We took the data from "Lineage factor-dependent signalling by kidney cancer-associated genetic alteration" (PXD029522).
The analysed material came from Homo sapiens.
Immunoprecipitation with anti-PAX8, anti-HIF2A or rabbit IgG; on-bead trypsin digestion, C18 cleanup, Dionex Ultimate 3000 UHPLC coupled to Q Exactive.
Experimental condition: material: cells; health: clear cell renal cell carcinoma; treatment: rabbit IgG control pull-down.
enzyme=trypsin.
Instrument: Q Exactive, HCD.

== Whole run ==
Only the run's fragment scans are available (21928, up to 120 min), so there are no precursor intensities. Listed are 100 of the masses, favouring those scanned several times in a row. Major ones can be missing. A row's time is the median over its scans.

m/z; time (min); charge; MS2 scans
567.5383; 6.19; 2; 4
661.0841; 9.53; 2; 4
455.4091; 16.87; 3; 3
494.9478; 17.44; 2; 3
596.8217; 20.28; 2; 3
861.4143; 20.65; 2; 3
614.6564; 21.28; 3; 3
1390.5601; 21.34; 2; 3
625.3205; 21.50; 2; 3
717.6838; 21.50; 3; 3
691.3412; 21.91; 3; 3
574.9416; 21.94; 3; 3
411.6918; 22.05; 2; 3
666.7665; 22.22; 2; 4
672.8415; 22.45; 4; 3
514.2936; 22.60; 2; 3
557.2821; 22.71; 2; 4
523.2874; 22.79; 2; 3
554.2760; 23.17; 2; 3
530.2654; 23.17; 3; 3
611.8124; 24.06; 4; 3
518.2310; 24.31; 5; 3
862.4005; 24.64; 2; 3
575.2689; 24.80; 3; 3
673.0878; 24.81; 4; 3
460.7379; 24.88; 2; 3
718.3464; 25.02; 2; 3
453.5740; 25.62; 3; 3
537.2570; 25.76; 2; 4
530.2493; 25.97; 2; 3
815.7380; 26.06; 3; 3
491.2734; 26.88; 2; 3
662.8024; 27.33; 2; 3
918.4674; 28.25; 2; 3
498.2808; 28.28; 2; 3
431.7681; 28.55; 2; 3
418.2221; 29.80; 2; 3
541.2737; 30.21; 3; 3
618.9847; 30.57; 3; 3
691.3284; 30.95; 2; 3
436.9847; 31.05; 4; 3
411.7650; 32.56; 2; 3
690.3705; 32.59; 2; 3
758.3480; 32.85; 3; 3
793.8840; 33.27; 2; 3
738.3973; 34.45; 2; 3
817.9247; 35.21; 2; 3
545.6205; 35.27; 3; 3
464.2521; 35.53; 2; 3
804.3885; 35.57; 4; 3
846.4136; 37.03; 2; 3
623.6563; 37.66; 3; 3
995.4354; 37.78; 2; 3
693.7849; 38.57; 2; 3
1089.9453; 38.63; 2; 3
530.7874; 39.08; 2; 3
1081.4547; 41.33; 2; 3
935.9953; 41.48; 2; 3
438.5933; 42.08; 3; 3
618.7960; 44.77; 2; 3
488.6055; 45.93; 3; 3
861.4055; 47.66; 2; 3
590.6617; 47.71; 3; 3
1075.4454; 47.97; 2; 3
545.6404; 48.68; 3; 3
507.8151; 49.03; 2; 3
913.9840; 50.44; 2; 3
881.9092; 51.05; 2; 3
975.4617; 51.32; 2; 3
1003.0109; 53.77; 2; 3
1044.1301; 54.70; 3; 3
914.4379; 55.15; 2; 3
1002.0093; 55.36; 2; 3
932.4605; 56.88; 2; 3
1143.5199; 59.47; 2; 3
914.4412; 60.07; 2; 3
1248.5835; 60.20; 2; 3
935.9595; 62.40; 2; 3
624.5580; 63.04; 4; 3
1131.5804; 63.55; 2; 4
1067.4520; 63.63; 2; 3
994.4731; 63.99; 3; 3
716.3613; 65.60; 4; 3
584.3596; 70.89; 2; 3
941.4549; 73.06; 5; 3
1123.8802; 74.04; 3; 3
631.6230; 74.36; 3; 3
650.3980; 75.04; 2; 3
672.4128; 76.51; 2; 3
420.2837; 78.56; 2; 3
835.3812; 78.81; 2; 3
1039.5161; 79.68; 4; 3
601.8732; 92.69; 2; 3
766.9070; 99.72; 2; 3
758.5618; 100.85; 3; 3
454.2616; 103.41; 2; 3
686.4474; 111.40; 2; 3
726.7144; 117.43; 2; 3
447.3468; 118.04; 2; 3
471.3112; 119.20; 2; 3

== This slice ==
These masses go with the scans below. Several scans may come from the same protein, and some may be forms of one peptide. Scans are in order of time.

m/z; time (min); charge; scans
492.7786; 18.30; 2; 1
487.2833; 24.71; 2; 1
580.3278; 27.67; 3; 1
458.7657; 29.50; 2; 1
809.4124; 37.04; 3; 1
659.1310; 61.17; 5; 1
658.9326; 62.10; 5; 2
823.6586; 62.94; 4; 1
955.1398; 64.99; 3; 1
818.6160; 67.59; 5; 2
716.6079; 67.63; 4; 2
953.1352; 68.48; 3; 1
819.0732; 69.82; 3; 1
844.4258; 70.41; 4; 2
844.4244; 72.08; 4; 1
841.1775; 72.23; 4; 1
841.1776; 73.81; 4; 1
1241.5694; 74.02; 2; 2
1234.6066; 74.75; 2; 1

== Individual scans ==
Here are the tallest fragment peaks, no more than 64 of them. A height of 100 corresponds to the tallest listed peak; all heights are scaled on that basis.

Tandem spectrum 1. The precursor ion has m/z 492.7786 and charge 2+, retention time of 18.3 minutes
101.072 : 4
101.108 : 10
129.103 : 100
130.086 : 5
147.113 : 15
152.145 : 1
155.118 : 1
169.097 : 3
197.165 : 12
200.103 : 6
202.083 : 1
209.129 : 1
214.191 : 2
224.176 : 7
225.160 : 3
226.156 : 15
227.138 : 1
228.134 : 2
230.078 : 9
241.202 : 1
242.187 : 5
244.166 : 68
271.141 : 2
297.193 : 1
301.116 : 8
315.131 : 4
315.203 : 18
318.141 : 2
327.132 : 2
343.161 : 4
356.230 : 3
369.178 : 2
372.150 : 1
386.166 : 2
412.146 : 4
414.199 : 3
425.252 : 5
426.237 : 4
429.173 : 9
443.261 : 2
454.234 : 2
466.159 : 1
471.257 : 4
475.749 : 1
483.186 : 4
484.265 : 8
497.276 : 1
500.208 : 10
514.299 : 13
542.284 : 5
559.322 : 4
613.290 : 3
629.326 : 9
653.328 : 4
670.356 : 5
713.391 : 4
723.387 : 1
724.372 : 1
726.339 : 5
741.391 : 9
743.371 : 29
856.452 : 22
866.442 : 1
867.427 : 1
Proposed peptides: {"KLNDAQAPK": 0.99}
Protein: Immunoglobulin G-binding protein A (spa, P38507, Staphylococcus aureus), a common contaminant
Identified fragments: {"y1+": 147.113, "y2+": 244.166, "y3+": 315.203, "y4+": 443.261, "y5+": 514.299, "y6+": 629.326, "y7+": 743.371, "y8+": 856.452, "b2+": 242.187, "b3+": 356.230, "b4+": 471.257, "b6+": 670.356, "b7+": 741.391, "y1-H2O+": 129.103, "y1-NH3+": 130.086, "y2-H2O+": 226.156, "y2-NH3+": 227.138, "y3-H2O+": 297.193, "y4-H2O+": 425.252, "y4-NH3+": 426.237, "y5-NH3+": 497.276, "y7-NH3+": 726.339, "b2-H2O+": 224.176, "b2-NH3+": 225.160, "b4-NH3+": 454.234, "b6-NH3+": 653.328, "b7-H2O+": 723.387, "a1+": 101.108, "a2+": 214.191, "a7+": 713.391, "precursor-NH3++": 484.265, "internal AP": 169.097, "internal AQ": 200.103, "internal ND-CO": 202.083, "internal LN": 228.134, "internal ND": 230.078, "internal AQA": 271.141, "internal NDA": 301.116, "internal DAQ": 315.131, "internal LND": 343.161, "internal DAQA": 386.166, "internal LNDA": 414.199, "internal NDAQ": 429.173, "imm(Q)": 101.072}

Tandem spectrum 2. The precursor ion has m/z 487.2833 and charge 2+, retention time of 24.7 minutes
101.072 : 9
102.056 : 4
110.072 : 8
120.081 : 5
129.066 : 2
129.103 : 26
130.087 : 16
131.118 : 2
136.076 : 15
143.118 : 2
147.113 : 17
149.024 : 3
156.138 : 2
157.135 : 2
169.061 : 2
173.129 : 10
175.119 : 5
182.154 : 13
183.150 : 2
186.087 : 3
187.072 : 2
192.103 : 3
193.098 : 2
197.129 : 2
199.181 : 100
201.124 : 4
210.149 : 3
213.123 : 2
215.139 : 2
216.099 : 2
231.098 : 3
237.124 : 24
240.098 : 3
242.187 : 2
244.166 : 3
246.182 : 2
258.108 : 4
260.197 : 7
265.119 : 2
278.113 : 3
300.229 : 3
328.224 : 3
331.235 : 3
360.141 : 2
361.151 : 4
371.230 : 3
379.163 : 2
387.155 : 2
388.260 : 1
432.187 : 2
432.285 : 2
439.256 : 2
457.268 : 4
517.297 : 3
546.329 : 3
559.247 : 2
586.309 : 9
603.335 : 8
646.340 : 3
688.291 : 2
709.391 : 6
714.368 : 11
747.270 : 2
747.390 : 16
Proposed peptides: {"ETLIQ(deam)QLK": 0.50, "ETLIQ(deam)QIK": 0.50}
The sequence fits with Ile and with Leu.
Protein: Kinesin-like protein KIF20B (KIF20B, Q96Q89) (or a close relative)
Identified fragments for the leading candidate: {"y1+": 147.113, "y2+": 260.197, "y3+": 388.260, "y4+": 517.297, "b2+": 231.098, "b4+": 457.268, "b5+": 586.309, "b6+": 714.368, "y1-H2O+": 129.103, "y1-NH3+": 130.087, "y2-H2O+": 242.187, "y3-NH3+": 371.230, "b4-H2O+": 439.256, "a1+": 102.056, "imm(Q)": 101.072}

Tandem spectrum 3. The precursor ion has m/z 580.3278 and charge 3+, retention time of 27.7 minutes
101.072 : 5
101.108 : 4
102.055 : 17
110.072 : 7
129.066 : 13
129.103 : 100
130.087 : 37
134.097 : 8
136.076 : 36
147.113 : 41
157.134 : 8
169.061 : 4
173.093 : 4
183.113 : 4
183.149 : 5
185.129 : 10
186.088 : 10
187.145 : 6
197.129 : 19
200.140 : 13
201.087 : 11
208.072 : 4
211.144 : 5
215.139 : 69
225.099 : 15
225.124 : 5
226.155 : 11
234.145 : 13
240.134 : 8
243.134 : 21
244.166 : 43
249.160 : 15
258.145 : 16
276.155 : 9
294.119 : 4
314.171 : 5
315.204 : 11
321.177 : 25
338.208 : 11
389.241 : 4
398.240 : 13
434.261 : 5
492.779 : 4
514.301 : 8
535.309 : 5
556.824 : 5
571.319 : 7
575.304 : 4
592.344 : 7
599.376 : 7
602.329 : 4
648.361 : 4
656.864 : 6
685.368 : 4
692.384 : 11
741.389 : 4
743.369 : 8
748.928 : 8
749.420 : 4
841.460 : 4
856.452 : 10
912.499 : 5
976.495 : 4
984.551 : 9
Relative to scan 1, this peptide measures about 754.42 Da heavier. The peaks in common include that scan's y1+, y2+, y3+, y5+, y7+ and y8+.
Proposed peptides: {"EILAEAKKLNDAQAPK": 0.99}
Protein: Immunoglobulin G-binding protein A (spa, P38507, Staphylococcus aureus), a common contaminant
Identified fragments: {"y1+": 147.113, "y2+": 244.166, "y3+": 315.204, "y5+": 514.301, "y7+": 743.369, "y8+": 856.452, "y9+": 984.551, "y9++": 492.779, "y10++": 556.824, "y11++": 592.344, "y12++": 656.864, "y13++": 692.384, "y14++": 748.928, "b2+": 243.134, "y1-H2O+": 129.103, "y1-NH3+": 130.087, "y2-H2O+": 226.155, "b2-H2O+": 225.124, "b3-H2O+": 338.208, "a1+": 102.055, "a2+": 215.139, "internal LA-CO": 157.134, "internal AE-CO": 173.093, "internal LA": 185.129, "internal AK": 200.140, "internal AE": 201.087, "internal LAE": 314.171, "imm(Q)": 101.072, "imm(K)": 101.108}

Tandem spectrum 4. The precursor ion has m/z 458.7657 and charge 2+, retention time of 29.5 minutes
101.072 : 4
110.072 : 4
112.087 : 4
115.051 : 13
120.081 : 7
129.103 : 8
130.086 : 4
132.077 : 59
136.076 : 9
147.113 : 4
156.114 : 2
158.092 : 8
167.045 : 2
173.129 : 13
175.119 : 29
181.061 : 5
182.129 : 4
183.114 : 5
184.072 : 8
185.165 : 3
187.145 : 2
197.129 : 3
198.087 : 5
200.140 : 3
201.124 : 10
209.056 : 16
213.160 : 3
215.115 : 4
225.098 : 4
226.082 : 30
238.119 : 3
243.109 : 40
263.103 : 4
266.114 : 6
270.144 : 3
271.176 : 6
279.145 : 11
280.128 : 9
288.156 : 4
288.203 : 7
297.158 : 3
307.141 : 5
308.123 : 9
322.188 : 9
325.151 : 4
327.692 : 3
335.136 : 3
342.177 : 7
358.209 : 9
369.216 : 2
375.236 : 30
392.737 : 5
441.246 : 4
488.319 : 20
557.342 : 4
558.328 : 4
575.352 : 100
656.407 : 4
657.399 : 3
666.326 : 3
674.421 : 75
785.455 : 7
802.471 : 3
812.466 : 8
Proposed peptides: {"NQVLSLSR": 0.85, "NQVSLLSR": 0.10}
Two adjacent residues could be the other way round.
Protein: Histone-lysine N-methyltransferase SETD2 (SETD2, Q9BYW2)
Identified fragments for the leading candidate: {"y1+": 175.119, "y3+": 375.236, "y5+": 575.352, "y6+": 674.421, "b2+": 243.109, "b3+": 342.177, "y1-NH3+": 158.092, "y3-NH3+": 358.209, "y5-H2O+": 557.342, "y5-NH3+": 558.328, "y6-H2O+": 656.407, "y6-NH3+": 657.399, "y7-NH3+": 785.455, "y7-H2O++": 392.737, "b2-H2O+": 225.098, "b2-NH3+": 226.082, "b3-NH3+": 325.151, "a2+": 215.115, "internal LS-CO": 173.129, "internal LS-H2O": 183.114, "internal VL-CO": 185.165, "internal LS": 201.124, "internal VL": 213.160, "internal SLS-H2O": 270.144, "internal SLS": 288.156, "imm(Q)": 101.072, "imm(R-NH3)": 112.087}

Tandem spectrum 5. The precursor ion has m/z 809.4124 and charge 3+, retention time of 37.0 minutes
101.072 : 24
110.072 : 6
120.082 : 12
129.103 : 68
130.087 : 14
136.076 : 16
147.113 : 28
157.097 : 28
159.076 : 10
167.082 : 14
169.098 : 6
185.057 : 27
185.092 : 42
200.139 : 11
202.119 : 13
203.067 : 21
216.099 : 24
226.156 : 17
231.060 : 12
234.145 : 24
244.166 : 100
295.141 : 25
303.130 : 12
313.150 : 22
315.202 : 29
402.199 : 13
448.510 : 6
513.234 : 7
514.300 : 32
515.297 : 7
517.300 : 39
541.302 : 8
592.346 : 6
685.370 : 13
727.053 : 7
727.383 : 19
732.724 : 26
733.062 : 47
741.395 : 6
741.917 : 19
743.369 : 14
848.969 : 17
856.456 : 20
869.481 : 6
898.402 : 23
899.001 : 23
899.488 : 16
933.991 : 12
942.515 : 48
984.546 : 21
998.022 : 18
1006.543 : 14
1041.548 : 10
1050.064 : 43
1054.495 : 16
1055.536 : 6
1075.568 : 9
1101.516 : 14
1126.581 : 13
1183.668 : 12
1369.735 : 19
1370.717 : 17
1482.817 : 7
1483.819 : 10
Proposed peptides: no peptide assigned

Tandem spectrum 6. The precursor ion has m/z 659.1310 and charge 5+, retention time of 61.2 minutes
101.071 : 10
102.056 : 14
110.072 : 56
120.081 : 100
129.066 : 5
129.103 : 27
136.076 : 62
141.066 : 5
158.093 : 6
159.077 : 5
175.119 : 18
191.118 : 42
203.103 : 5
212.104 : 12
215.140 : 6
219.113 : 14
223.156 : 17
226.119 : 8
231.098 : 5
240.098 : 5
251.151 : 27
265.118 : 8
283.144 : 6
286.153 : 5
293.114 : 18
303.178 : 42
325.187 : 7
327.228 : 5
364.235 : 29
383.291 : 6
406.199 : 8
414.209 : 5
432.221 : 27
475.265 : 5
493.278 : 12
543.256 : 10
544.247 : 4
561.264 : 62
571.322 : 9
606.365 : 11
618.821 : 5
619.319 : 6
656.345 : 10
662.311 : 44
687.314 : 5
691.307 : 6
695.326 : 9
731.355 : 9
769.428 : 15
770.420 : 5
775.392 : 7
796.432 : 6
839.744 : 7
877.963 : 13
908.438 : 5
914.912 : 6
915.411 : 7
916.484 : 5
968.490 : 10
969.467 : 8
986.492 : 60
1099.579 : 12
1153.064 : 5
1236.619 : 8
Proposed peptides: {"ADNKFN(deam)KEQQNAFYEILHLPNLTEEQR isolated at M+1": 0.80, "ADNKFNKEQQN(deam)AFYEILHLPNLTEEQR isolated at M+1": 0.10}
Protein: Immunoglobulin G-binding protein A (spa, P38507, Staphylococcus aureus), a common contaminant
Identified fragments for the leading candidate: {"y1+": 175.119, "y2+": 303.178, "y3+": 432.221, "y4+": 561.264, "y5+": 662.311, "y6+": 775.392, "y8+": 986.492, "y9+": 1099.579, "y10++": 618.821, "y13++": 796.432, "y14++": 877.963, "b6+": 691.307, "b12++": 695.326, "b15++": 914.912, "b18+++": 731.355, "b19++": 1153.064, "y1-NH3+": 158.093, "y2-NH3+": 286.153, "y3-H2O+": 414.209, "y4-H2O+": 543.256, "y8-H2O+": 968.490, "y8-NH3+": 969.467, "a2+": 159.077, "internal AF-CO": 191.118, "internal TE-CO": 203.103, "internal PN": 212.104, "internal LT": 215.140, "internal AF": 219.113, "internal LH-CO": 223.156, "internal TE": 231.098, "internal LH": 251.151, "internal YE-CO": 265.118, "internal YE": 293.114, "internal LPN": 325.187, "internal ILH": 364.235, "internal YEI": 406.199, "internal EILH": 493.278, "imm(Q)": 101.071, "imm(E)": 102.056, "imm(H)": 110.072, "imm(F)": 120.081, "imm(Y)": 136.076, "y10++ iso1": 619.319, "b15++ iso1": 915.411}

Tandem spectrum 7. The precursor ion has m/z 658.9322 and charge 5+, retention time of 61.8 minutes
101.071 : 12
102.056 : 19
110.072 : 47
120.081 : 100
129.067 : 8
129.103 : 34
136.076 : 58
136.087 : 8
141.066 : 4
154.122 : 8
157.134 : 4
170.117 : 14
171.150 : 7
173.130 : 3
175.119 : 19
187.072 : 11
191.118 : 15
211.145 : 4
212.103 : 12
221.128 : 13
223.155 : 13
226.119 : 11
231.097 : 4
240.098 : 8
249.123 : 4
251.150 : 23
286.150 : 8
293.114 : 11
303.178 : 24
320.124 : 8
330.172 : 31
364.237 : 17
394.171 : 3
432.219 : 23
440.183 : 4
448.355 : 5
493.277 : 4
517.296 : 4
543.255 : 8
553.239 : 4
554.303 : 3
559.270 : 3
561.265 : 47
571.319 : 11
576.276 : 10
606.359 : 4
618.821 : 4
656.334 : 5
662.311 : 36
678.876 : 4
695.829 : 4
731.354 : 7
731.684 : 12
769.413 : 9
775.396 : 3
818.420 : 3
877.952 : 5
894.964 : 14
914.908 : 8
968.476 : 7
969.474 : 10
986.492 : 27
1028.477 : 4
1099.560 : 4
Proposed peptides: {"ADNKFNKEQQN(deam)AFYEILHLPNLTEEQR": 0.45, "ADNKFNKEQQNAFYEILHLPNLTEEQR isolated at M+1": 0.25, "ADNKFNKEQQ(deam)NAFYEILHLPNLTEEQR": 0.10, "ADNKFNKEQ(deam)QNAFYEILHLPNLTEEQR": 0.10}
Protein: Immunoglobulin G-binding protein A (spa, P38507, Staphylococcus aureus), a common contaminant
Identified fragments for the leading candidate: {"y1+": 175.119, "y2+": 303.178, "y3+": 432.219, "y4+": 561.265, "y5+": 662.311, "y6+": 775.396, "y8+": 986.492, "y9+": 1099.560, "y10++": 618.821, "y14++": 877.952, "b2+": 187.072, "b5+": 576.276, "b7+": 818.420, "b15++": 914.908, "b18+++": 731.354, "y2-NH3+": 286.150, "y4-H2O+": 543.255, "y8-H2O+": 968.476, "y8-NH3+": 969.474, "internal LP": 211.145, "internal PN": 212.103, "internal LH-CO": 223.155, "internal TE": 231.097, "internal LH": 251.150, "internal YE": 293.114, "internal ILH": 364.237, "internal FYE": 440.183, "internal EILH": 493.277, "imm(Q)": 101.071, "imm(E)": 102.056, "imm(H)": 110.072, "imm(F)": 120.081, "imm(Y)": 136.076, "b18+++ iso1": 731.684}

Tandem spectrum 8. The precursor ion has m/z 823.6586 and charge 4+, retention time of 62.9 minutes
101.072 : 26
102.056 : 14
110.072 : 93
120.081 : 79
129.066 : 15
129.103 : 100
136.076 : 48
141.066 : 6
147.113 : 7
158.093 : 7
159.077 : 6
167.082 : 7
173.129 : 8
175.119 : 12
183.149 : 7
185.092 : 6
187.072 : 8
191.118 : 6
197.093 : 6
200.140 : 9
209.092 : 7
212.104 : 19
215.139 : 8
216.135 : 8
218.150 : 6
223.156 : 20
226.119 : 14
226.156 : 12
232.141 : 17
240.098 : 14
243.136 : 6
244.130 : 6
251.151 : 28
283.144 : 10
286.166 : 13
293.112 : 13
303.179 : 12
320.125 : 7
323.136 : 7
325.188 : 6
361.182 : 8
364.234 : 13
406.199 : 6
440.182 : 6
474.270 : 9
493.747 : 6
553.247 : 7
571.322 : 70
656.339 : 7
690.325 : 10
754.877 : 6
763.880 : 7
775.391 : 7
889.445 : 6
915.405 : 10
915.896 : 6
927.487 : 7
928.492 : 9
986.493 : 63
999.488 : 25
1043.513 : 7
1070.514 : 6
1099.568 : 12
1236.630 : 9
Proposed peptides: {"ADNKFNKEQ(deam)QN(deam)AFYEILHLPNLTEEQR": 0.20, "ADNKFNKEQQ(deam)N(deam)AFYEILHLPNLTEEQR": 0.20, "ADN(deam)KFNKEQQN(deam)AFYEILHLPNLTEEQR": 0.10, "ADNKFN(deam)KEQQN(deam)AFYEILHLPNLTEEQR": 0.10}
The peaks do not settle the modification site.
Protein: Immunoglobulin G-binding protein A (spa, P38507, Staphylococcus aureus), a common contaminant, if the peptide is right
Identified fragments for the leading candidate: {"y1+": 175.119, "y2+": 303.179, "y6+": 775.391, "y7+": 889.445, "y8+": 986.493, "y8++": 493.747, "y9+": 1099.568, "y10+": 1236.630, "b2+": 187.072, "b6+": 690.325, "b15++": 915.405, "y1-NH3+": 158.093, "a2+": 159.077, "internal LPN": 325.188, "internal ILH": 364.234, "internal YEI": 406.199, "internal FYE": 440.182, "imm(Q)": 101.072, "imm(E)": 102.056, "imm(H)": 110.072, "imm(F)": 120.081, "imm(Y)": 136.076}

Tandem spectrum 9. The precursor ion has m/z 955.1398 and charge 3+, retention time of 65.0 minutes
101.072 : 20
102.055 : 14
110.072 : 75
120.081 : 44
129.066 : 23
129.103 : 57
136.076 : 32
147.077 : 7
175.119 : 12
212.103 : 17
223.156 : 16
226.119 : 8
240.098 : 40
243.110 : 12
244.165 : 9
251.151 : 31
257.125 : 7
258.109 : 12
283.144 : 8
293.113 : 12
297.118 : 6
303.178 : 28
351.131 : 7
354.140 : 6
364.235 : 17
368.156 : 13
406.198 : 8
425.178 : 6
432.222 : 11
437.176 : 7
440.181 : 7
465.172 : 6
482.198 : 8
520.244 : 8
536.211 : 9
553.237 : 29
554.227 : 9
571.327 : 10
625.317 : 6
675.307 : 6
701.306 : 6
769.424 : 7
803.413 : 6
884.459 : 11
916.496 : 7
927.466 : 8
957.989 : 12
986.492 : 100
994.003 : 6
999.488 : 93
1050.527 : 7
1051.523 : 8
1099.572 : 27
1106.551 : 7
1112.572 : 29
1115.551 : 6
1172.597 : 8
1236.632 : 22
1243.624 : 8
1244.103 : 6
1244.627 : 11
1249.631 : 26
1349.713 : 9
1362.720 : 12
Proposed peptides: {"FN(deam)KEQQN(deam)AFYEILHLPNLTEEQR": 0.55, "FN(deam)KEQQ(deam)NAFYEILHLPNLTEEQR": 0.15, "FN(deam)KEQ(deam)QNAFYEILHLPNLTEEQR": 0.15}
The peaks do not settle the modification site.
Protein: Immunoglobulin G-binding protein A (spa, P38507, Staphylococcus aureus), a common contaminant
Identified fragments for the leading candidate: {"y1+": 175.119, "y2+": 303.178, "y3+": 432.222, "y8+": 986.492, "y9+": 1099.572, "y10+": 1236.632, "y11+": 1349.713, "y19++": 1172.597, "b4+": 520.244, "b11++": 701.306, "internal ILH": 364.235, "internal YEI": 406.198, "internal FYE": 440.181, "imm(Q)": 101.072, "imm(E)": 102.055, "imm(H)": 110.072, "imm(F)": 120.081, "imm(Y)": 136.076}

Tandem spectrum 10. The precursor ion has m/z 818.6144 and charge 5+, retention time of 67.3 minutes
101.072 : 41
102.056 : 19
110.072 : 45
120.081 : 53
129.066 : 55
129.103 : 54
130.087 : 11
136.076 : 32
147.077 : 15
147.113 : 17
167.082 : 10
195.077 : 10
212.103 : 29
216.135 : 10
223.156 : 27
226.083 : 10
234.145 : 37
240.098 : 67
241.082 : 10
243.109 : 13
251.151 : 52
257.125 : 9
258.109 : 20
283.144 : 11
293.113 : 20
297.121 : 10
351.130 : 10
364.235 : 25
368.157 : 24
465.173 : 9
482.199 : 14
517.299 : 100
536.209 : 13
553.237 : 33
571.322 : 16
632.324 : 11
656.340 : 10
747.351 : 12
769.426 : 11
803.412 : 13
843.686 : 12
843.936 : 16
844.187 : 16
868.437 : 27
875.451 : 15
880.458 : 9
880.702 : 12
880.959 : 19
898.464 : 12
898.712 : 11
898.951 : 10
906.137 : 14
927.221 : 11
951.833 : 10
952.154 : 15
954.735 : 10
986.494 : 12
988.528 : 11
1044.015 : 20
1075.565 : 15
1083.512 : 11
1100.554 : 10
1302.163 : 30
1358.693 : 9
Proposed peptides: {"EQQNAFYEILHLPNLTEEQRN(deam)GFIQSLKDDPSVSK": 0.65, "EQQNAFYEILHLPN(deam)LTEEQRNGFIQSLKDDPSVSK": 0.15}
The peaks do not settle the modification site.
Protein: Immunoglobulin G-binding protein A (spa, P38507, Staphylococcus aureus), a common contaminant, if the peptide is right
Identified fragments for the leading candidate: {"y1+": 147.113, "y2+": 234.145, "y5+": 517.299, "y6+": 632.324, "y7+": 747.351, "y8+": 875.451, "y9+": 988.528, "y10+": 1075.565, "y23++": 1302.163, "y23+++": 868.437, "y24++": 1358.693, "y24+++": 906.137, "b2+": 258.109, "y1-H2O+": 129.103, "y1-NH3+": 130.087, "y2-H2O+": 216.135, "b2-H2O+": 240.098, "b2-NH3+": 241.082, "b3-H2O+": 368.157, "b4-H2O+": 482.199, "b5-H2O+": 553.237, "a1+": 102.056, "internal PN": 212.103, "internal LH-CO": 223.156, "internal QN": 243.109, "internal LH": 251.151, "internal QQ": 257.125, "internal YE": 293.113, "internal ILH": 364.235, "imm(Q)": 101.072, "imm(H)": 110.072, "imm(F)": 120.081, "imm(Y)": 136.076}

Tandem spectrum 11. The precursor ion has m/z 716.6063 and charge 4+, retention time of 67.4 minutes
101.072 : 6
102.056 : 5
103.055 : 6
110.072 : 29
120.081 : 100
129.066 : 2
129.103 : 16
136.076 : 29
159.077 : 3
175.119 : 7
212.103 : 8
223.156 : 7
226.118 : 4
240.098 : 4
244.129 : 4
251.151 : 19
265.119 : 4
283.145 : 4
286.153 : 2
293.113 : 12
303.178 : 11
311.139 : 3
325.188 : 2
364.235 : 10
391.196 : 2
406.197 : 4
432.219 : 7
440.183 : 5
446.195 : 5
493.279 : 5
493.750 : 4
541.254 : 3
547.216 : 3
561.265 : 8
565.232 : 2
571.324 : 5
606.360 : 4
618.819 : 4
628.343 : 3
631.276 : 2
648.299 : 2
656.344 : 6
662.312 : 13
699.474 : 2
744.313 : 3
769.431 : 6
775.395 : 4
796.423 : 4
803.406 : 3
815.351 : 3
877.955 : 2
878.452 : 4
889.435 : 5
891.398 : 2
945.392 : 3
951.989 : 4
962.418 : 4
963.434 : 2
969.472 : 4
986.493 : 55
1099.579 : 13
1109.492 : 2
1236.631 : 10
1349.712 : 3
Proposed peptides: {"FN(deam)KEQQN(deam)AFYEILHLPNLTEEQR": 0.65, "FN(deam)KEQQ(deam)NAFYEILHLPNLTEEQR": 0.25}
The peaks do not settle the modification site.
Protein: Immunoglobulin G-binding protein A (spa, P38507, Staphylococcus aureus), a common contaminant
Identified fragments for the leading candidate: {"y1+": 175.119, "y2+": 303.178, "y3+": 432.219, "y4+": 561.265, "y5+": 662.312, "y6+": 775.395, "y7+": 889.435, "y8+": 986.493, "y8++": 493.750, "y9+": 1099.579, "y10+": 1236.631, "y10++": 618.819, "y11+": 1349.712, "y13++": 796.423, "y14++": 877.955, "b3+": 391.196, "b5+": 648.299, "b7+": 891.398, "b7++": 446.195, "b8+": 962.418, "b9+": 1109.492, "y2-NH3+": 286.153, "y8-NH3+": 969.472, "b5-NH3+": 631.276, "b8-NH3+": 945.392, "internal PN": 212.103, "internal LH-CO": 223.156, "internal N(deam)K": 244.129, "internal LH": 251.151, "internal YE-CO": 265.119, "internal FY-CO": 283.145, "internal YE": 293.113, "internal FY": 311.139, "internal LPN": 325.188, "internal ILH": 364.235, "internal YEI": 406.197, "internal FYE": 440.183, "internal EILH": 493.279, "imm(Q)": 101.072, "imm(E)": 102.056, "imm(H)": 110.072, "imm(F)": 120.081, "imm(Y)": 136.076, "y14++ iso1": 878.452}

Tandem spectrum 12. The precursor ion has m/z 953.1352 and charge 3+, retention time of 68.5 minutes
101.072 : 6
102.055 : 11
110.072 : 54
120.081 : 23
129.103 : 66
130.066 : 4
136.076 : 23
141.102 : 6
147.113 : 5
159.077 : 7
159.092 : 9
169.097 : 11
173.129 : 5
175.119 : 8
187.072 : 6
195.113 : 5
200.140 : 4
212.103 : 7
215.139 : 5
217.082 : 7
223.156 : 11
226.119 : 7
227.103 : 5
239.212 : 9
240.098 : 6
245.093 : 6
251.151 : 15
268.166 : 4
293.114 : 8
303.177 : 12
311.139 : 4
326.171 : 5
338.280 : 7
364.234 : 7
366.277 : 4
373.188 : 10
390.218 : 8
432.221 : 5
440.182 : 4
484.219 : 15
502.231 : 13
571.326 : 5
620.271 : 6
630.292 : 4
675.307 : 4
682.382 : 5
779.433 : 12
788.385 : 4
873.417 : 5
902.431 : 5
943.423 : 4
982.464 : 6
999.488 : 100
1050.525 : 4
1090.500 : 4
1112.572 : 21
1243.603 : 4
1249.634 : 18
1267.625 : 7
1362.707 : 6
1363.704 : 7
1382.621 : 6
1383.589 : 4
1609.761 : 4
Proposed peptides: {"FN(-nh3)KEQQNAFYEILHLPNLNEEQR": 0.70}
Protein: Immunoglobulin G-binding protein A (spa, P38507, Staphylococcus aureus), a common contaminant, if the peptide is right
Identified fragments: {"y1+": 175.119, "y2+": 303.177, "y3+": 432.221, "y5+": 675.307, "y6+": 788.385, "y7+": 902.431, "y8+": 999.488, "y9+": 1112.572, "y10+": 1249.634, "y11+": 1362.707, "y17++": 1050.525, "b2+": 245.093, "b3+": 373.188, "b4+": 502.231, "b5+": 630.292, "b8+": 943.423, "b9+": 1090.500, "b11+": 1382.621, "b14++": 873.417, "y8-NH3+": 982.464, "b4-H2O+": 484.219, "internal PN": 212.103, "internal LH-CO": 223.156, "internal N(-nh3)K": 226.119, "internal LH": 251.151, "internal YE": 293.114, "internal FY": 311.139, "internal ILH": 364.234, "internal FYE": 440.182, "imm(Q)": 101.072, "imm(E)": 102.055, "imm(H)": 110.072, "imm(F)": 120.081, "imm(Y)": 136.076, "y11+ iso1": 1363.704}

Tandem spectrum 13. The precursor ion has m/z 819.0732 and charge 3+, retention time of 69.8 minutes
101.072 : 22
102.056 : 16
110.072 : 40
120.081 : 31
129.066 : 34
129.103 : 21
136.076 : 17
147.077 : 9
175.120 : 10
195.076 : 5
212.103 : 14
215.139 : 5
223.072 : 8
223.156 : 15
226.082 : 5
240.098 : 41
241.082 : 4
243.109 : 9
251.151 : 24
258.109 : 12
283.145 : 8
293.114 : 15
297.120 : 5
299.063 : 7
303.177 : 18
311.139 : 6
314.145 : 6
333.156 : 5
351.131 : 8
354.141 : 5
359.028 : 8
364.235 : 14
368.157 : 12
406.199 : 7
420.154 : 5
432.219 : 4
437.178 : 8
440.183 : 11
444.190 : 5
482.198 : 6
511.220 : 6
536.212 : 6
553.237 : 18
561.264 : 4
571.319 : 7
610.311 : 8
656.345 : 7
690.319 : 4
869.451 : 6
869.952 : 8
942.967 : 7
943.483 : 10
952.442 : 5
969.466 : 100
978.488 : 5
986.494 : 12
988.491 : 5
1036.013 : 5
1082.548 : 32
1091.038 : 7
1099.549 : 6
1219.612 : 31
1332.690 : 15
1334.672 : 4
Proposed peptides: {"EQQNAFYEILHLPN(-nh3)LTEEQR": 0.70}
Protein: Immunoglobulin G-binding protein A (spa, P38507, Staphylococcus aureus), a common contaminant, if the peptide is right
Identified fragments: {"y1+": 175.120, "y2+": 303.177, "y3+": 432.219, "y4+": 561.264, "y8+": 969.466, "y9+": 1082.548, "y10+": 1219.612, "y10++": 610.311, "y11+": 1332.690, "y14++": 869.451, "y15++": 942.967, "y16++": 978.488, "y18++": 1099.549, "b2+": 258.109, "y8-NH3+": 952.442, "y18-NH3++": 1091.038, "b2-H2O+": 240.098, "b2-NH3+": 241.082, "b3-H2O+": 368.157, "b4-H2O+": 482.198, "b5-H2O+": 553.237, "a1+": 102.056, "internal PN(-nh3)": 195.076, "internal LT": 215.139, "internal LH-CO": 223.156, "internal QN": 243.109, "internal LH": 251.151, "internal FY-CO": 283.145, "internal YE": 293.114, "internal FY": 311.139, "internal QNA": 314.145, "internal NAF": 333.156, "internal ILH": 364.235, "internal YEI": 406.199, "internal FYE": 440.183, "internal AFYE": 511.220, "imm(Q)": 101.072, "imm(H)": 110.072, "imm(F)": 120.081, "imm(Y)": 136.076, "y14++ iso1": 869.952}

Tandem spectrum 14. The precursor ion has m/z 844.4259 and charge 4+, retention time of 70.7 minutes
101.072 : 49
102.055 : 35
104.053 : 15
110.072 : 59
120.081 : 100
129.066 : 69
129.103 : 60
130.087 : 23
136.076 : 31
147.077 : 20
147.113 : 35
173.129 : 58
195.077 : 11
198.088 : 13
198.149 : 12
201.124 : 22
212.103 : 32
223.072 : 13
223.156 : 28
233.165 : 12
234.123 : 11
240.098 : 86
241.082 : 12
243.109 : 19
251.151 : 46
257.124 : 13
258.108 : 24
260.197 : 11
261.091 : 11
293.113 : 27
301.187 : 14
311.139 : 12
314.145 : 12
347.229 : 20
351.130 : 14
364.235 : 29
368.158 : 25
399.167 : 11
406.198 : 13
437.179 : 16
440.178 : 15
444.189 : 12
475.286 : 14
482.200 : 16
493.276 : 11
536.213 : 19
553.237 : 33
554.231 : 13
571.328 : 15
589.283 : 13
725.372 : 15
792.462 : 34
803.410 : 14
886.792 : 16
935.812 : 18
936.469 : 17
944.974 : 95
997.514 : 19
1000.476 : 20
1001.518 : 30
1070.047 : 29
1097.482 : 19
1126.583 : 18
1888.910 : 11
Proposed peptides: {"EQQNAFYEILHLPNLN(deam)EEQRN(deam)GFIQSLK": 0.45, "EQQNAFYEILHLPN(deam)LNEEQRN(deam)GFIQSLK": 0.35}
The peaks do not settle the modification site.
Protein: Immunoglobulin G-binding protein A (spa, P38507, Staphylococcus aureus), a common contaminant
Identified fragments for the leading candidate: {"y1+": 147.113, "y2+": 260.197, "y3+": 347.229, "y4+": 475.286, "y7+": 792.462, "y12++": 725.372, "y16++": 944.974, "y17++": 1001.518, "y18++": 1070.047, "y19++": 1126.583, "b2+": 258.108, "y1-H2O+": 129.103, "y1-NH3+": 130.087, "y16-NH3++": 936.469, "b2-H2O+": 240.098, "b2-NH3+": 241.082, "b3-H2O+": 368.158, "b4-H2O+": 482.200, "b5-H2O+": 553.237, "a1+": 102.055, "internal SL-CO": 173.129, "internal SL": 201.124, "internal PN": 212.103, "internal LH-CO": 223.156, "internal QN": 243.109, "internal LH": 251.151, "internal QQ": 257.124, "internal YE": 293.113, "internal FY": 311.139, "internal QNA": 314.145, "internal ILH": 364.235, "internal YEI": 406.198, "internal EILH": 493.276, "imm(Q)": 101.072, "imm(H)": 110.072, "imm(F)": 120.081, "imm(Y)": 136.076}

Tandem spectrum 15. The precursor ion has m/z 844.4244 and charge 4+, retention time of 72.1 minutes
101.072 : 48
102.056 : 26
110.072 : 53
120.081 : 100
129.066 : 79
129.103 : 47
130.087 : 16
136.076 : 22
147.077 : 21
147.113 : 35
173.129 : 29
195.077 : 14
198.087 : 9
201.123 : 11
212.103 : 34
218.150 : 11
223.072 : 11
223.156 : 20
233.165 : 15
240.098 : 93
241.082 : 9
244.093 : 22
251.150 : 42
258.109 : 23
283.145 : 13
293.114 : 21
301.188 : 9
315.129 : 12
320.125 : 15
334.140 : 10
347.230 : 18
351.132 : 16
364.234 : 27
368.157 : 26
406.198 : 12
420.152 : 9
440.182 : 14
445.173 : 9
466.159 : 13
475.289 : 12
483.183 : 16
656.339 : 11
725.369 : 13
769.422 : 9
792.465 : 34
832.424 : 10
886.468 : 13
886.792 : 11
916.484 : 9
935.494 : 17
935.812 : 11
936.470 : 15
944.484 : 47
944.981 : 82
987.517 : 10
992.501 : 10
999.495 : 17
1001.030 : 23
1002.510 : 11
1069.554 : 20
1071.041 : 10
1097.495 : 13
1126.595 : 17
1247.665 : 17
Proposed peptides: {"EQQN(deam)AFYEILHLPNLNEEQRN(deam)GFIQSLK": 0.50, "EQQNAFYEILHLPNLN(deam)EEQRN(deam)GFIQSLK": 0.05, "EQQNAFYEILHLPNLNEEQRN(deam)GFIQSLK isolated at M+1": 0.05, "EQQNAFYEILHLPN(deam)LNEEQRN(deam)GFIQSLK": 0.05}
Protein: Immunoglobulin G-binding protein A (spa, P38507, Staphylococcus aureus), a common contaminant, if the peptide is right
Identified fragments for the leading candidate: {"y1+": 147.113, "y3+": 347.230, "y4+": 475.289, "y7+": 792.465, "y12++": 725.369, "y16++": 944.484, "y17++": 1001.030, "y18++": 1069.554, "b2+": 258.109, "y1-H2O+": 129.103, "y1-NH3+": 130.087, "b2-H2O+": 240.098, "b2-NH3+": 241.082, "b3-H2O+": 368.157, "b4-H2O+": 483.183, "a1+": 102.056, "internal SL-CO": 173.129, "internal SL": 201.123, "internal PN": 212.103, "internal LH-CO": 223.156, "internal QN(deam)": 244.093, "internal LH": 251.150, "internal YE": 293.114, "internal QN(deam)A": 315.129, "internal N(deam)GF": 320.125, "internal N(deam)AF": 334.140, "internal ILH": 364.234, "internal YEI": 406.198, "internal FYE": 440.182, "imm(Q)": 101.072, "imm(H)": 110.072, "imm(F)": 120.081, "imm(Y)": 136.076, "y16++ iso1": 944.981}

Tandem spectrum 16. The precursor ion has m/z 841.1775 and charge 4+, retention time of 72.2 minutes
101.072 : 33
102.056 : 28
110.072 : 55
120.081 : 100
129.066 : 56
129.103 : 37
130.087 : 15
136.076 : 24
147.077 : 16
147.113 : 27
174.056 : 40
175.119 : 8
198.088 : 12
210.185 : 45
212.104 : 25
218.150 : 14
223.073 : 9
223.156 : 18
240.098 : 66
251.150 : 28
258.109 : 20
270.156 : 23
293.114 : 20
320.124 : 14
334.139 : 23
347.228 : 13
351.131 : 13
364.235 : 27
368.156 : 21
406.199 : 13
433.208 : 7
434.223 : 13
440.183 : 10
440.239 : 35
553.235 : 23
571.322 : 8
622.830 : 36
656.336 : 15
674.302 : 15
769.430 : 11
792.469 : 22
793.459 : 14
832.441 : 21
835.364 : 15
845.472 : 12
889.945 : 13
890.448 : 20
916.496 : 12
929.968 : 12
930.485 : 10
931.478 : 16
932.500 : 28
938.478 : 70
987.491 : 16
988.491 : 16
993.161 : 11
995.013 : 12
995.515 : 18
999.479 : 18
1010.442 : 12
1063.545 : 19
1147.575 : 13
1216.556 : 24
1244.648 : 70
Proposed peptides: {"EQQNAFYEILHLPN(deam)LTEEQRN(deam)GFIQSLK": 0.80}
Protein: Immunoglobulin G-binding protein A (spa, P38507, Staphylococcus aureus), a common contaminant, if the peptide is right
Identified fragments: {"y1+": 147.113, "y3+": 347.228, "y7+": 792.469, "y14++": 832.441, "y15++": 889.945, "y16++": 938.478, "y17++": 995.013, "y18++": 1063.545, "b2+": 258.109, "y1-H2O+": 129.103, "y1-NH3+": 130.087, "y8-NH3+": 890.448, "y16-NH3++": 929.968, "b2-H2O+": 240.098, "b3-H2O+": 368.156, "b5-H2O+": 553.235, "a1+": 102.056, "internal N(deam)GF": 320.124, "internal ILH": 364.235, "internal YEI": 406.199, "internal N(deam)GFI": 433.208, "internal FYE": 440.183, "imm(Q)": 101.072, "imm(H)": 110.072, "imm(F)": 120.081, "imm(Y)": 136.076, "y17++ iso1": 995.515}

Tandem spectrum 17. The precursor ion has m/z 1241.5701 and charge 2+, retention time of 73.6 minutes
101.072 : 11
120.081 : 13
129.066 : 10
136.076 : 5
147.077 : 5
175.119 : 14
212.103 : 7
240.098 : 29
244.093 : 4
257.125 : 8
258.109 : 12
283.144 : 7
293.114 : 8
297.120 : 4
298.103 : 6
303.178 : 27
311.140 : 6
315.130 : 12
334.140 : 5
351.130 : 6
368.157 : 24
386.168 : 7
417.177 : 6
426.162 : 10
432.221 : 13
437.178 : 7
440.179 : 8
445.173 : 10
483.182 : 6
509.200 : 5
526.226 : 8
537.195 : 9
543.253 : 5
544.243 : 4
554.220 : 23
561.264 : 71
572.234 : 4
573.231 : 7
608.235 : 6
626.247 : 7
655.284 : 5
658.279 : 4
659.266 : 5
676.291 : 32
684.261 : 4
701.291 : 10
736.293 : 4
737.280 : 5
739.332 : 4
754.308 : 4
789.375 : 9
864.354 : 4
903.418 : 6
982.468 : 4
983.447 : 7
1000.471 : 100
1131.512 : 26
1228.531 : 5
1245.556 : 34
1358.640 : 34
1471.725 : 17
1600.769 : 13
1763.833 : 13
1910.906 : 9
Proposed peptides: {"EQQN(deam)AFYEILNMPNLN(deam)EEQR": 0.98}
Protein: Immunoglobulin G-binding protein A (spa, P38507, Staphylococcus aureus), a common contaminant
Identified fragments: {"y1+": 175.119, "y2+": 303.178, "y3+": 432.221, "y4+": 561.264, "y5+": 676.291, "y6+": 789.375, "y7+": 903.418, "y8+": 1000.471, "y9+": 1131.512, "y10+": 1245.556, "y11+": 1358.640, "y12+": 1471.725, "y13+": 1600.769, "y14+": 1763.833, "y15+": 1910.906, "b2+": 258.109, "b3+": 386.168, "b5+": 572.234, "y4-H2O+": 543.253, "y4-NH3+": 544.243, "y5-H2O+": 658.279, "y5-NH3+": 659.266, "y8-H2O+": 982.468, "y8-NH3+": 983.447, "y10-NH3+": 1228.531, "b2-H2O+": 240.098, "b3-H2O+": 368.157, "b4-H2O+": 483.182, "b5-H2O+": 554.220, "b6-H2O+": 701.291, "b7-H2O+": 864.354, "internal PN": 212.103, "internal QN(deam)": 244.093, "internal QQ": 257.125, "internal FY-CO": 283.144, "internal YE": 293.114, "internal FY": 311.140, "internal QN(deam)A": 315.130, "internal N(deam)AF": 334.140, "internal FYE": 440.179, "imm(Q)": 101.072, "imm(F)": 120.081, "imm(Y)": 136.076}

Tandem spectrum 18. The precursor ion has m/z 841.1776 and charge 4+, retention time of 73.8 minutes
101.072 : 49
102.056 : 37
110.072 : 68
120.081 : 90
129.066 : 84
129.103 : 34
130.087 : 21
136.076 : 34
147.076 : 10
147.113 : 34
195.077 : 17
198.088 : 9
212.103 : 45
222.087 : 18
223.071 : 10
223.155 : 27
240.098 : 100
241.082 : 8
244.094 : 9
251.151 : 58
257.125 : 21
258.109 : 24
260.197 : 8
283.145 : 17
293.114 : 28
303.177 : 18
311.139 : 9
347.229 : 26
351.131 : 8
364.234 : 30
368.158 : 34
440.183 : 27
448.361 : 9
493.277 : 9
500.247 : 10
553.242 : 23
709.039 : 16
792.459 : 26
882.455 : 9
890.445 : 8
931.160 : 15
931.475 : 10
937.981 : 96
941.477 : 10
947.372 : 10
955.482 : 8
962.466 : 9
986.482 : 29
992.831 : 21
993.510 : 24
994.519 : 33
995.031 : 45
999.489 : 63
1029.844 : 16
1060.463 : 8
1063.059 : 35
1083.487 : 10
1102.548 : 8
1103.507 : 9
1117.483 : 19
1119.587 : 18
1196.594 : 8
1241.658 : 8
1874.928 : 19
Proposed peptides: {"EQQNAFYEILHLPN(deam)LTEEQRNGFIQSLK isolated at M+1": 0.50, "EQQN(deam)AFYEILHLPNLTEEQRN(deam)GFIQSLK": 0.30}
Protein: Immunoglobulin G-binding protein A (spa, P38507, Staphylococcus aureus), a common contaminant, if the peptide is right
Identified fragments for the leading candidate: {"y1+": 147.113, "y2+": 260.197, "y3+": 347.229, "y7+": 792.459, "y16++": 937.981, "y17++": 994.519, "y18++": 1063.059, "y18+++": 709.039, "y19++": 1119.587, "b2+": 258.109, "y1-H2O+": 129.103, "y1-NH3+": 130.087, "b2-H2O+": 240.098, "b2-NH3+": 241.082, "b3-H2O+": 368.158, "b5-H2O+": 553.242, "a1+": 102.056, "internal LH-CO": 223.155, "internal LH": 251.151, "internal QQ": 257.125, "internal FY-CO": 283.145, "internal YE": 293.114, "internal FY": 311.139, "internal ILH": 364.234, "internal FYE": 440.183, "internal EILH": 493.277, "imm(Q)": 101.072, "imm(H)": 110.072, "imm(F)": 120.081, "imm(Y)": 136.076}

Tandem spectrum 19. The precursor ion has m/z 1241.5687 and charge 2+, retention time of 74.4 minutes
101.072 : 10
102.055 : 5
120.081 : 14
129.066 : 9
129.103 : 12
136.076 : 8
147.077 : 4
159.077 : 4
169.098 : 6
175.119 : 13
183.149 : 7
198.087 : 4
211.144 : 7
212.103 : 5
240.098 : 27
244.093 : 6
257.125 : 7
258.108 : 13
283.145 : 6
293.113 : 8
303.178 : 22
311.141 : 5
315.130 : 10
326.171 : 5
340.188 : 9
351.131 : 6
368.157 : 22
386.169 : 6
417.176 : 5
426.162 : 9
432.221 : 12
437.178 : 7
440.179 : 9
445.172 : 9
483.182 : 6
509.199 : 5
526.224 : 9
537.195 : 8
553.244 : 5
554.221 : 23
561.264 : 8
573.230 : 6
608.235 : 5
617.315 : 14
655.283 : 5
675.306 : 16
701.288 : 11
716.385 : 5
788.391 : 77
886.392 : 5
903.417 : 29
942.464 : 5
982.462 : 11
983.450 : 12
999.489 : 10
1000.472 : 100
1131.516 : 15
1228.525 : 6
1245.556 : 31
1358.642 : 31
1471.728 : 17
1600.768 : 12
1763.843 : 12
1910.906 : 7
Same precursor as scan 17. A modification may sit on another residue here, which would move the fragments between the two sites. Recurring here: that scan's y8+, y9+, y10+, y11+, y12+, y13+, y14+ and y15+.
Proposed peptides: {"EQQN(deam)AFYEILNMPN(deam)LNEEQR": 0.95}
Protein: Immunoglobulin G-binding protein A (spa, P38507, Staphylococcus aureus), a common contaminant
Identified fragments: {"y1+": 175.119, "y2+": 303.178, "y3+": 432.221, "y4+": 561.264, "y5+": 675.306, "y6+": 788.391, "y7+": 903.417, "y8+": 1000.472, "y9+": 1131.516, "y10+": 1245.556, "y11+": 1358.642, "y12+": 1471.728, "y13+": 1600.768, "y14+": 1763.843, "y15+": 1910.906, "b2+": 258.108, "b3+": 386.169, "y7-NH3+": 886.392, "y8-H2O+": 982.462, "y8-NH3+": 983.450, "y10-NH3+": 1228.525, "b2-H2O+": 240.098, "b3-H2O+": 368.157, "b4-H2O+": 483.182, "b5-H2O+": 554.221, "b6-H2O+": 701.288, "a1+": 102.055, "internal QN(deam)": 244.093, "internal QQ": 257.125, "internal FY-CO": 283.145, "internal YE": 293.113, "internal FY": 311.141, "internal QN(deam)A": 315.130, "internal PN(deam)L": 326.171, "internal FYE": 440.179, "imm(Q)": 101.072, "imm(F)": 120.081, "imm(Y)": 136.076}

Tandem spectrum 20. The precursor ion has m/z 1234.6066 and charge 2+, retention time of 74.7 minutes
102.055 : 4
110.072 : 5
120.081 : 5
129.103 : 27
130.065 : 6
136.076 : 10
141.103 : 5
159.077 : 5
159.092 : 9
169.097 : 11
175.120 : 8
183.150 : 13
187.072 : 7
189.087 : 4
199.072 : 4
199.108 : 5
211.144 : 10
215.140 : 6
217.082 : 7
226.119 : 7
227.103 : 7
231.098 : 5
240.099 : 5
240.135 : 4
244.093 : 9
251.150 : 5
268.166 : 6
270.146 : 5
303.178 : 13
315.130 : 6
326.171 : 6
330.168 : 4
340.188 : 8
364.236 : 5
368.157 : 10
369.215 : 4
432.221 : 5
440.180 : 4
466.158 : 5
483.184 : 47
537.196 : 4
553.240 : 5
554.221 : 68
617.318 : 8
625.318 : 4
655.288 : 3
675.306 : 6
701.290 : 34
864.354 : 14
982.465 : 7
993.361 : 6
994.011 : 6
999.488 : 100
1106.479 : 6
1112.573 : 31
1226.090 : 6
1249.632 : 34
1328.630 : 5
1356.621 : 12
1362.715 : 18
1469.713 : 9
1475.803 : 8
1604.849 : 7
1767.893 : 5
Proposed peptides: {"EQQN(-nh3)AFYEILHLPNLNEEQR": 0.70}
Protein: Immunoglobulin G-binding protein A (spa, P38507, Staphylococcus aureus), a common contaminant, if the peptide is right
Identified fragments: {"y1+": 175.120, "y2+": 303.178, "y3+": 432.221, "y5+": 675.306, "y8+": 999.488, "y9+": 1112.573, "y10+": 1249.632, "y10++": 625.318, "y11+": 1362.715, "y12+": 1475.803, "y13+": 1604.849, "y14+": 1767.893, "b4+": 483.184, "b5+": 554.221, "b6+": 701.290, "b7+": 864.354, "b9+": 1106.479, "b11+": 1356.621, "b12+": 1469.713, "y8-NH3+": 982.465, "b2-H2O+": 240.099, "b3-H2O+": 368.157, "b4-NH3+": 466.158, "b5-NH3+": 537.196, "a1+": 102.055, "a11+": 1328.630, "precursor-NH3++": 1226.090, "internal LP-CO": 183.150, "internal LP": 211.144, "internal NE": 244.093, "internal LH": 251.150, "internal ILH": 364.236, "internal FYE": 440.180, "imm(H)": 110.072, "imm(F)": 120.081, "imm(Y)": 136.076}

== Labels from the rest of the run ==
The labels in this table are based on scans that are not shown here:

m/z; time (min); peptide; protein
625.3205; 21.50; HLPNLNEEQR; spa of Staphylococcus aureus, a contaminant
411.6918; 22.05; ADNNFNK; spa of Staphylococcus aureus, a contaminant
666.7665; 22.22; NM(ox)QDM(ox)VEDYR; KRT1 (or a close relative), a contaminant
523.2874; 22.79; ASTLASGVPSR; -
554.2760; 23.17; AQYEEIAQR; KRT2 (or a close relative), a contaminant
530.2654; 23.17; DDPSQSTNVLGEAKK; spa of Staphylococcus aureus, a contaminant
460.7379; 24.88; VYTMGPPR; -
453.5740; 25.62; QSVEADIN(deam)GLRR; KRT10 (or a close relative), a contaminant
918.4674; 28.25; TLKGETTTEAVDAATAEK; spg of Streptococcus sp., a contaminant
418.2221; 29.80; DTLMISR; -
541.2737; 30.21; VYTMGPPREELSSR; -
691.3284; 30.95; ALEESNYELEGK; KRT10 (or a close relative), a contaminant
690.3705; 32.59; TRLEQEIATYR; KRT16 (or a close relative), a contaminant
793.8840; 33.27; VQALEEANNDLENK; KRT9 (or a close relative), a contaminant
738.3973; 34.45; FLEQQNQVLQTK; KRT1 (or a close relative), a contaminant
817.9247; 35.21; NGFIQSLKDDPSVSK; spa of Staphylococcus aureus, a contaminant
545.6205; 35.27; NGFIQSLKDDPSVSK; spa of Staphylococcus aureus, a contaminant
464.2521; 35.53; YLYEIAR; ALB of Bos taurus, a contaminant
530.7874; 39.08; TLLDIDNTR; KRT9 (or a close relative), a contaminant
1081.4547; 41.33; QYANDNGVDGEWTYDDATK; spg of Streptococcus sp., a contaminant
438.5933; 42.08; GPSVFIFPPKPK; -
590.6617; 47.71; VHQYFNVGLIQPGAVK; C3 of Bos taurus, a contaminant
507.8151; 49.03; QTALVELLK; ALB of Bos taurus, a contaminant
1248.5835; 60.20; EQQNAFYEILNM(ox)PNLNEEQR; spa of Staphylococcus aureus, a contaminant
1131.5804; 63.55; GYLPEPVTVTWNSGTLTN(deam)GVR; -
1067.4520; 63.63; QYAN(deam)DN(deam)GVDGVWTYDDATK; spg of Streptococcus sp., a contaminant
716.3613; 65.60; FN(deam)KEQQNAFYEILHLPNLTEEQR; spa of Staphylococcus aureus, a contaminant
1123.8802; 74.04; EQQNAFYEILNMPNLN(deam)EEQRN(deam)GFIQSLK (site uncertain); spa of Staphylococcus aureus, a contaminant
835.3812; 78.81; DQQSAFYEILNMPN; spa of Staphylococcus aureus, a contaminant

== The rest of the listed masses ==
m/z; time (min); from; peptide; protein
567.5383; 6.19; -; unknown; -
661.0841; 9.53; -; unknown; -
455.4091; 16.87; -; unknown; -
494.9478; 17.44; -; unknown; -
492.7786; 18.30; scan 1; KLNDAQAPK; spa of Staphylococcus aureus, a contaminant
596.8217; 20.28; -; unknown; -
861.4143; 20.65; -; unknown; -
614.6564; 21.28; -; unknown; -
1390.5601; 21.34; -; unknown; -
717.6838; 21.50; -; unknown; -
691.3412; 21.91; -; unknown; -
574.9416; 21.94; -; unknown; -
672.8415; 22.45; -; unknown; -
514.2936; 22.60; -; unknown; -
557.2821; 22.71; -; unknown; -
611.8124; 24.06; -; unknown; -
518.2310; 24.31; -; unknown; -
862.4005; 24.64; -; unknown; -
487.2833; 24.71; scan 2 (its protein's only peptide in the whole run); ETLIQ(deam)QLK (I or L uncertain); KIF20B (or a close relative) (rests on one peptide)
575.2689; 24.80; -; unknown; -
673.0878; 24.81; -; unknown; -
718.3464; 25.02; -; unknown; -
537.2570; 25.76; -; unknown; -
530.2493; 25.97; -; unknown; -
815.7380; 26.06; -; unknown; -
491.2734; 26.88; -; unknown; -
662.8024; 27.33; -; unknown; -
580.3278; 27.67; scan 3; EILAEAKKLNDAQAPK; spa of Staphylococcus aureus, a contaminant
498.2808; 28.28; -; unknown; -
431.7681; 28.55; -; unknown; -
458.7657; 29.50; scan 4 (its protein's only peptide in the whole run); NQVLSLSR; SETD2 (rests on one peptide)
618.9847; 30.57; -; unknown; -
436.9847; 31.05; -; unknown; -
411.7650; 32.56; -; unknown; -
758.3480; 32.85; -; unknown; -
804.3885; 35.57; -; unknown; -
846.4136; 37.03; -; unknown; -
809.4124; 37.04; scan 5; unknown; -
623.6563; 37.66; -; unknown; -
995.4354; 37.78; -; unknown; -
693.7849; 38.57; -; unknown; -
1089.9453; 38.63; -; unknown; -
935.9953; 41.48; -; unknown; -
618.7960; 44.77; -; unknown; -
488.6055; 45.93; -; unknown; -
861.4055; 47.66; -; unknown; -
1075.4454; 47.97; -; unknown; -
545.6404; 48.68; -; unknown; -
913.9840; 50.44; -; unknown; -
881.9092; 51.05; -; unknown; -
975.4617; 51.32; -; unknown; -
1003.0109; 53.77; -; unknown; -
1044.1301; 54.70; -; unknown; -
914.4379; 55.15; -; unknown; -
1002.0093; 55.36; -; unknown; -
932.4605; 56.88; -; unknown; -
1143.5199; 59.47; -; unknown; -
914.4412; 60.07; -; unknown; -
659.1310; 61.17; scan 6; ADNKFN(deam)KEQQNAFYEILHLPNLTEEQR isolated at M+1 (uncertain); spa of Staphylococcus aureus, a contaminant
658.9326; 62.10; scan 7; ADNKFNKEQQN(deam)AFYEILHLPNLTEEQR (modification uncertain); spa of Staphylococcus aureus, a contaminant
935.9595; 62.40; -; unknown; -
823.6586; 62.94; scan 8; ADNKFNKEQ(deam)QN(deam)AFYEILHLPNLTEEQR (only a guess); spa of Staphylococcus aureus, a contaminant, if the peptide is right
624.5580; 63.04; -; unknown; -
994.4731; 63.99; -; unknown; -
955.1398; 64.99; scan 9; FN(deam)KEQQN(deam)AFYEILHLPNLTEEQR (site uncertain); spa of Staphylococcus aureus, a contaminant
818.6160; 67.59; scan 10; EQQNAFYEILHLPNLTEEQRN(deam)GFIQSLKDDPSVSK (uncertain); spa of Staphylococcus aureus, a contaminant, if the peptide is right
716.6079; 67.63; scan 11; FN(deam)KEQQN(deam)AFYEILHLPNLTEEQR (site uncertain); spa of Staphylococcus aureus, a contaminant
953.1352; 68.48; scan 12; FN(-nh3)KEQQNAFYEILHLPNLNEEQR (uncertain); spa of Staphylococcus aureus, a contaminant, if the peptide is right
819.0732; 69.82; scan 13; EQQNAFYEILHLPN(-nh3)LTEEQR (uncertain); spa of Staphylococcus aureus, a contaminant, if the peptide is right
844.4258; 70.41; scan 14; EQQNAFYEILHLPNLN(deam)EEQRN(deam)GFIQSLK (site uncertain); spa of Staphylococcus aureus, a contaminant
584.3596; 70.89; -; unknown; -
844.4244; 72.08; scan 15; EQQN(deam)AFYEILHLPNLNEEQRN(deam)GFIQSLK (uncertain); spa of Staphylococcus aureus, a contaminant, if the peptide is right
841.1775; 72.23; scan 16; EQQNAFYEILHLPN(deam)LTEEQRN(deam)GFIQSLK (uncertain); spa of Staphylococcus aureus, a contaminant, if the peptide is right
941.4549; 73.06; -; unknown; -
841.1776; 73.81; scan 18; EQQNAFYEILHLPN(deam)LTEEQRNGFIQSLK isolated at M+1 (uncertain); spa of Staphylococcus aureus, a contaminant, if the peptide is right
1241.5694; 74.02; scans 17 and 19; EQQN(deam)AFYEILNMPNLN(deam)EEQR; spa of Staphylococcus aureus, a contaminant
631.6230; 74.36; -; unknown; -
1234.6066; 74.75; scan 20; EQQN(-nh3)AFYEILHLPNLNEEQR (uncertain); spa of Staphylococcus aureus, a contaminant, if the peptide is right
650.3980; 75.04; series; probably an ethoxylated polymer, in a series with steps of C2H4O; -
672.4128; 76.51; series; probably an ethoxylated polymer, in a series with steps of C2H4O; -
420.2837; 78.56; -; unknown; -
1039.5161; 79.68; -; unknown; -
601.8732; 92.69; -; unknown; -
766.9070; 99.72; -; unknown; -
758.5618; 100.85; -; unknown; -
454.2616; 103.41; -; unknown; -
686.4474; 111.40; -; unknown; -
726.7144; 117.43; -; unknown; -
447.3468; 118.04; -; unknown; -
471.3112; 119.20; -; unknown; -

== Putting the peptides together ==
- Scans 1, 3, 6, 7, 9, 11, 14, 17 and 19: 6 peptides of Immunoglobulin G-binding protein A (spa, P38507, Staphylococcus aureus), a common contaminant. These scans cover residues 161-180, 219-246, 261-296 and 312-327 of its 508 residues. Scans 8, 10, 12, 13, 15, 16, 18 and 20 may belong here too.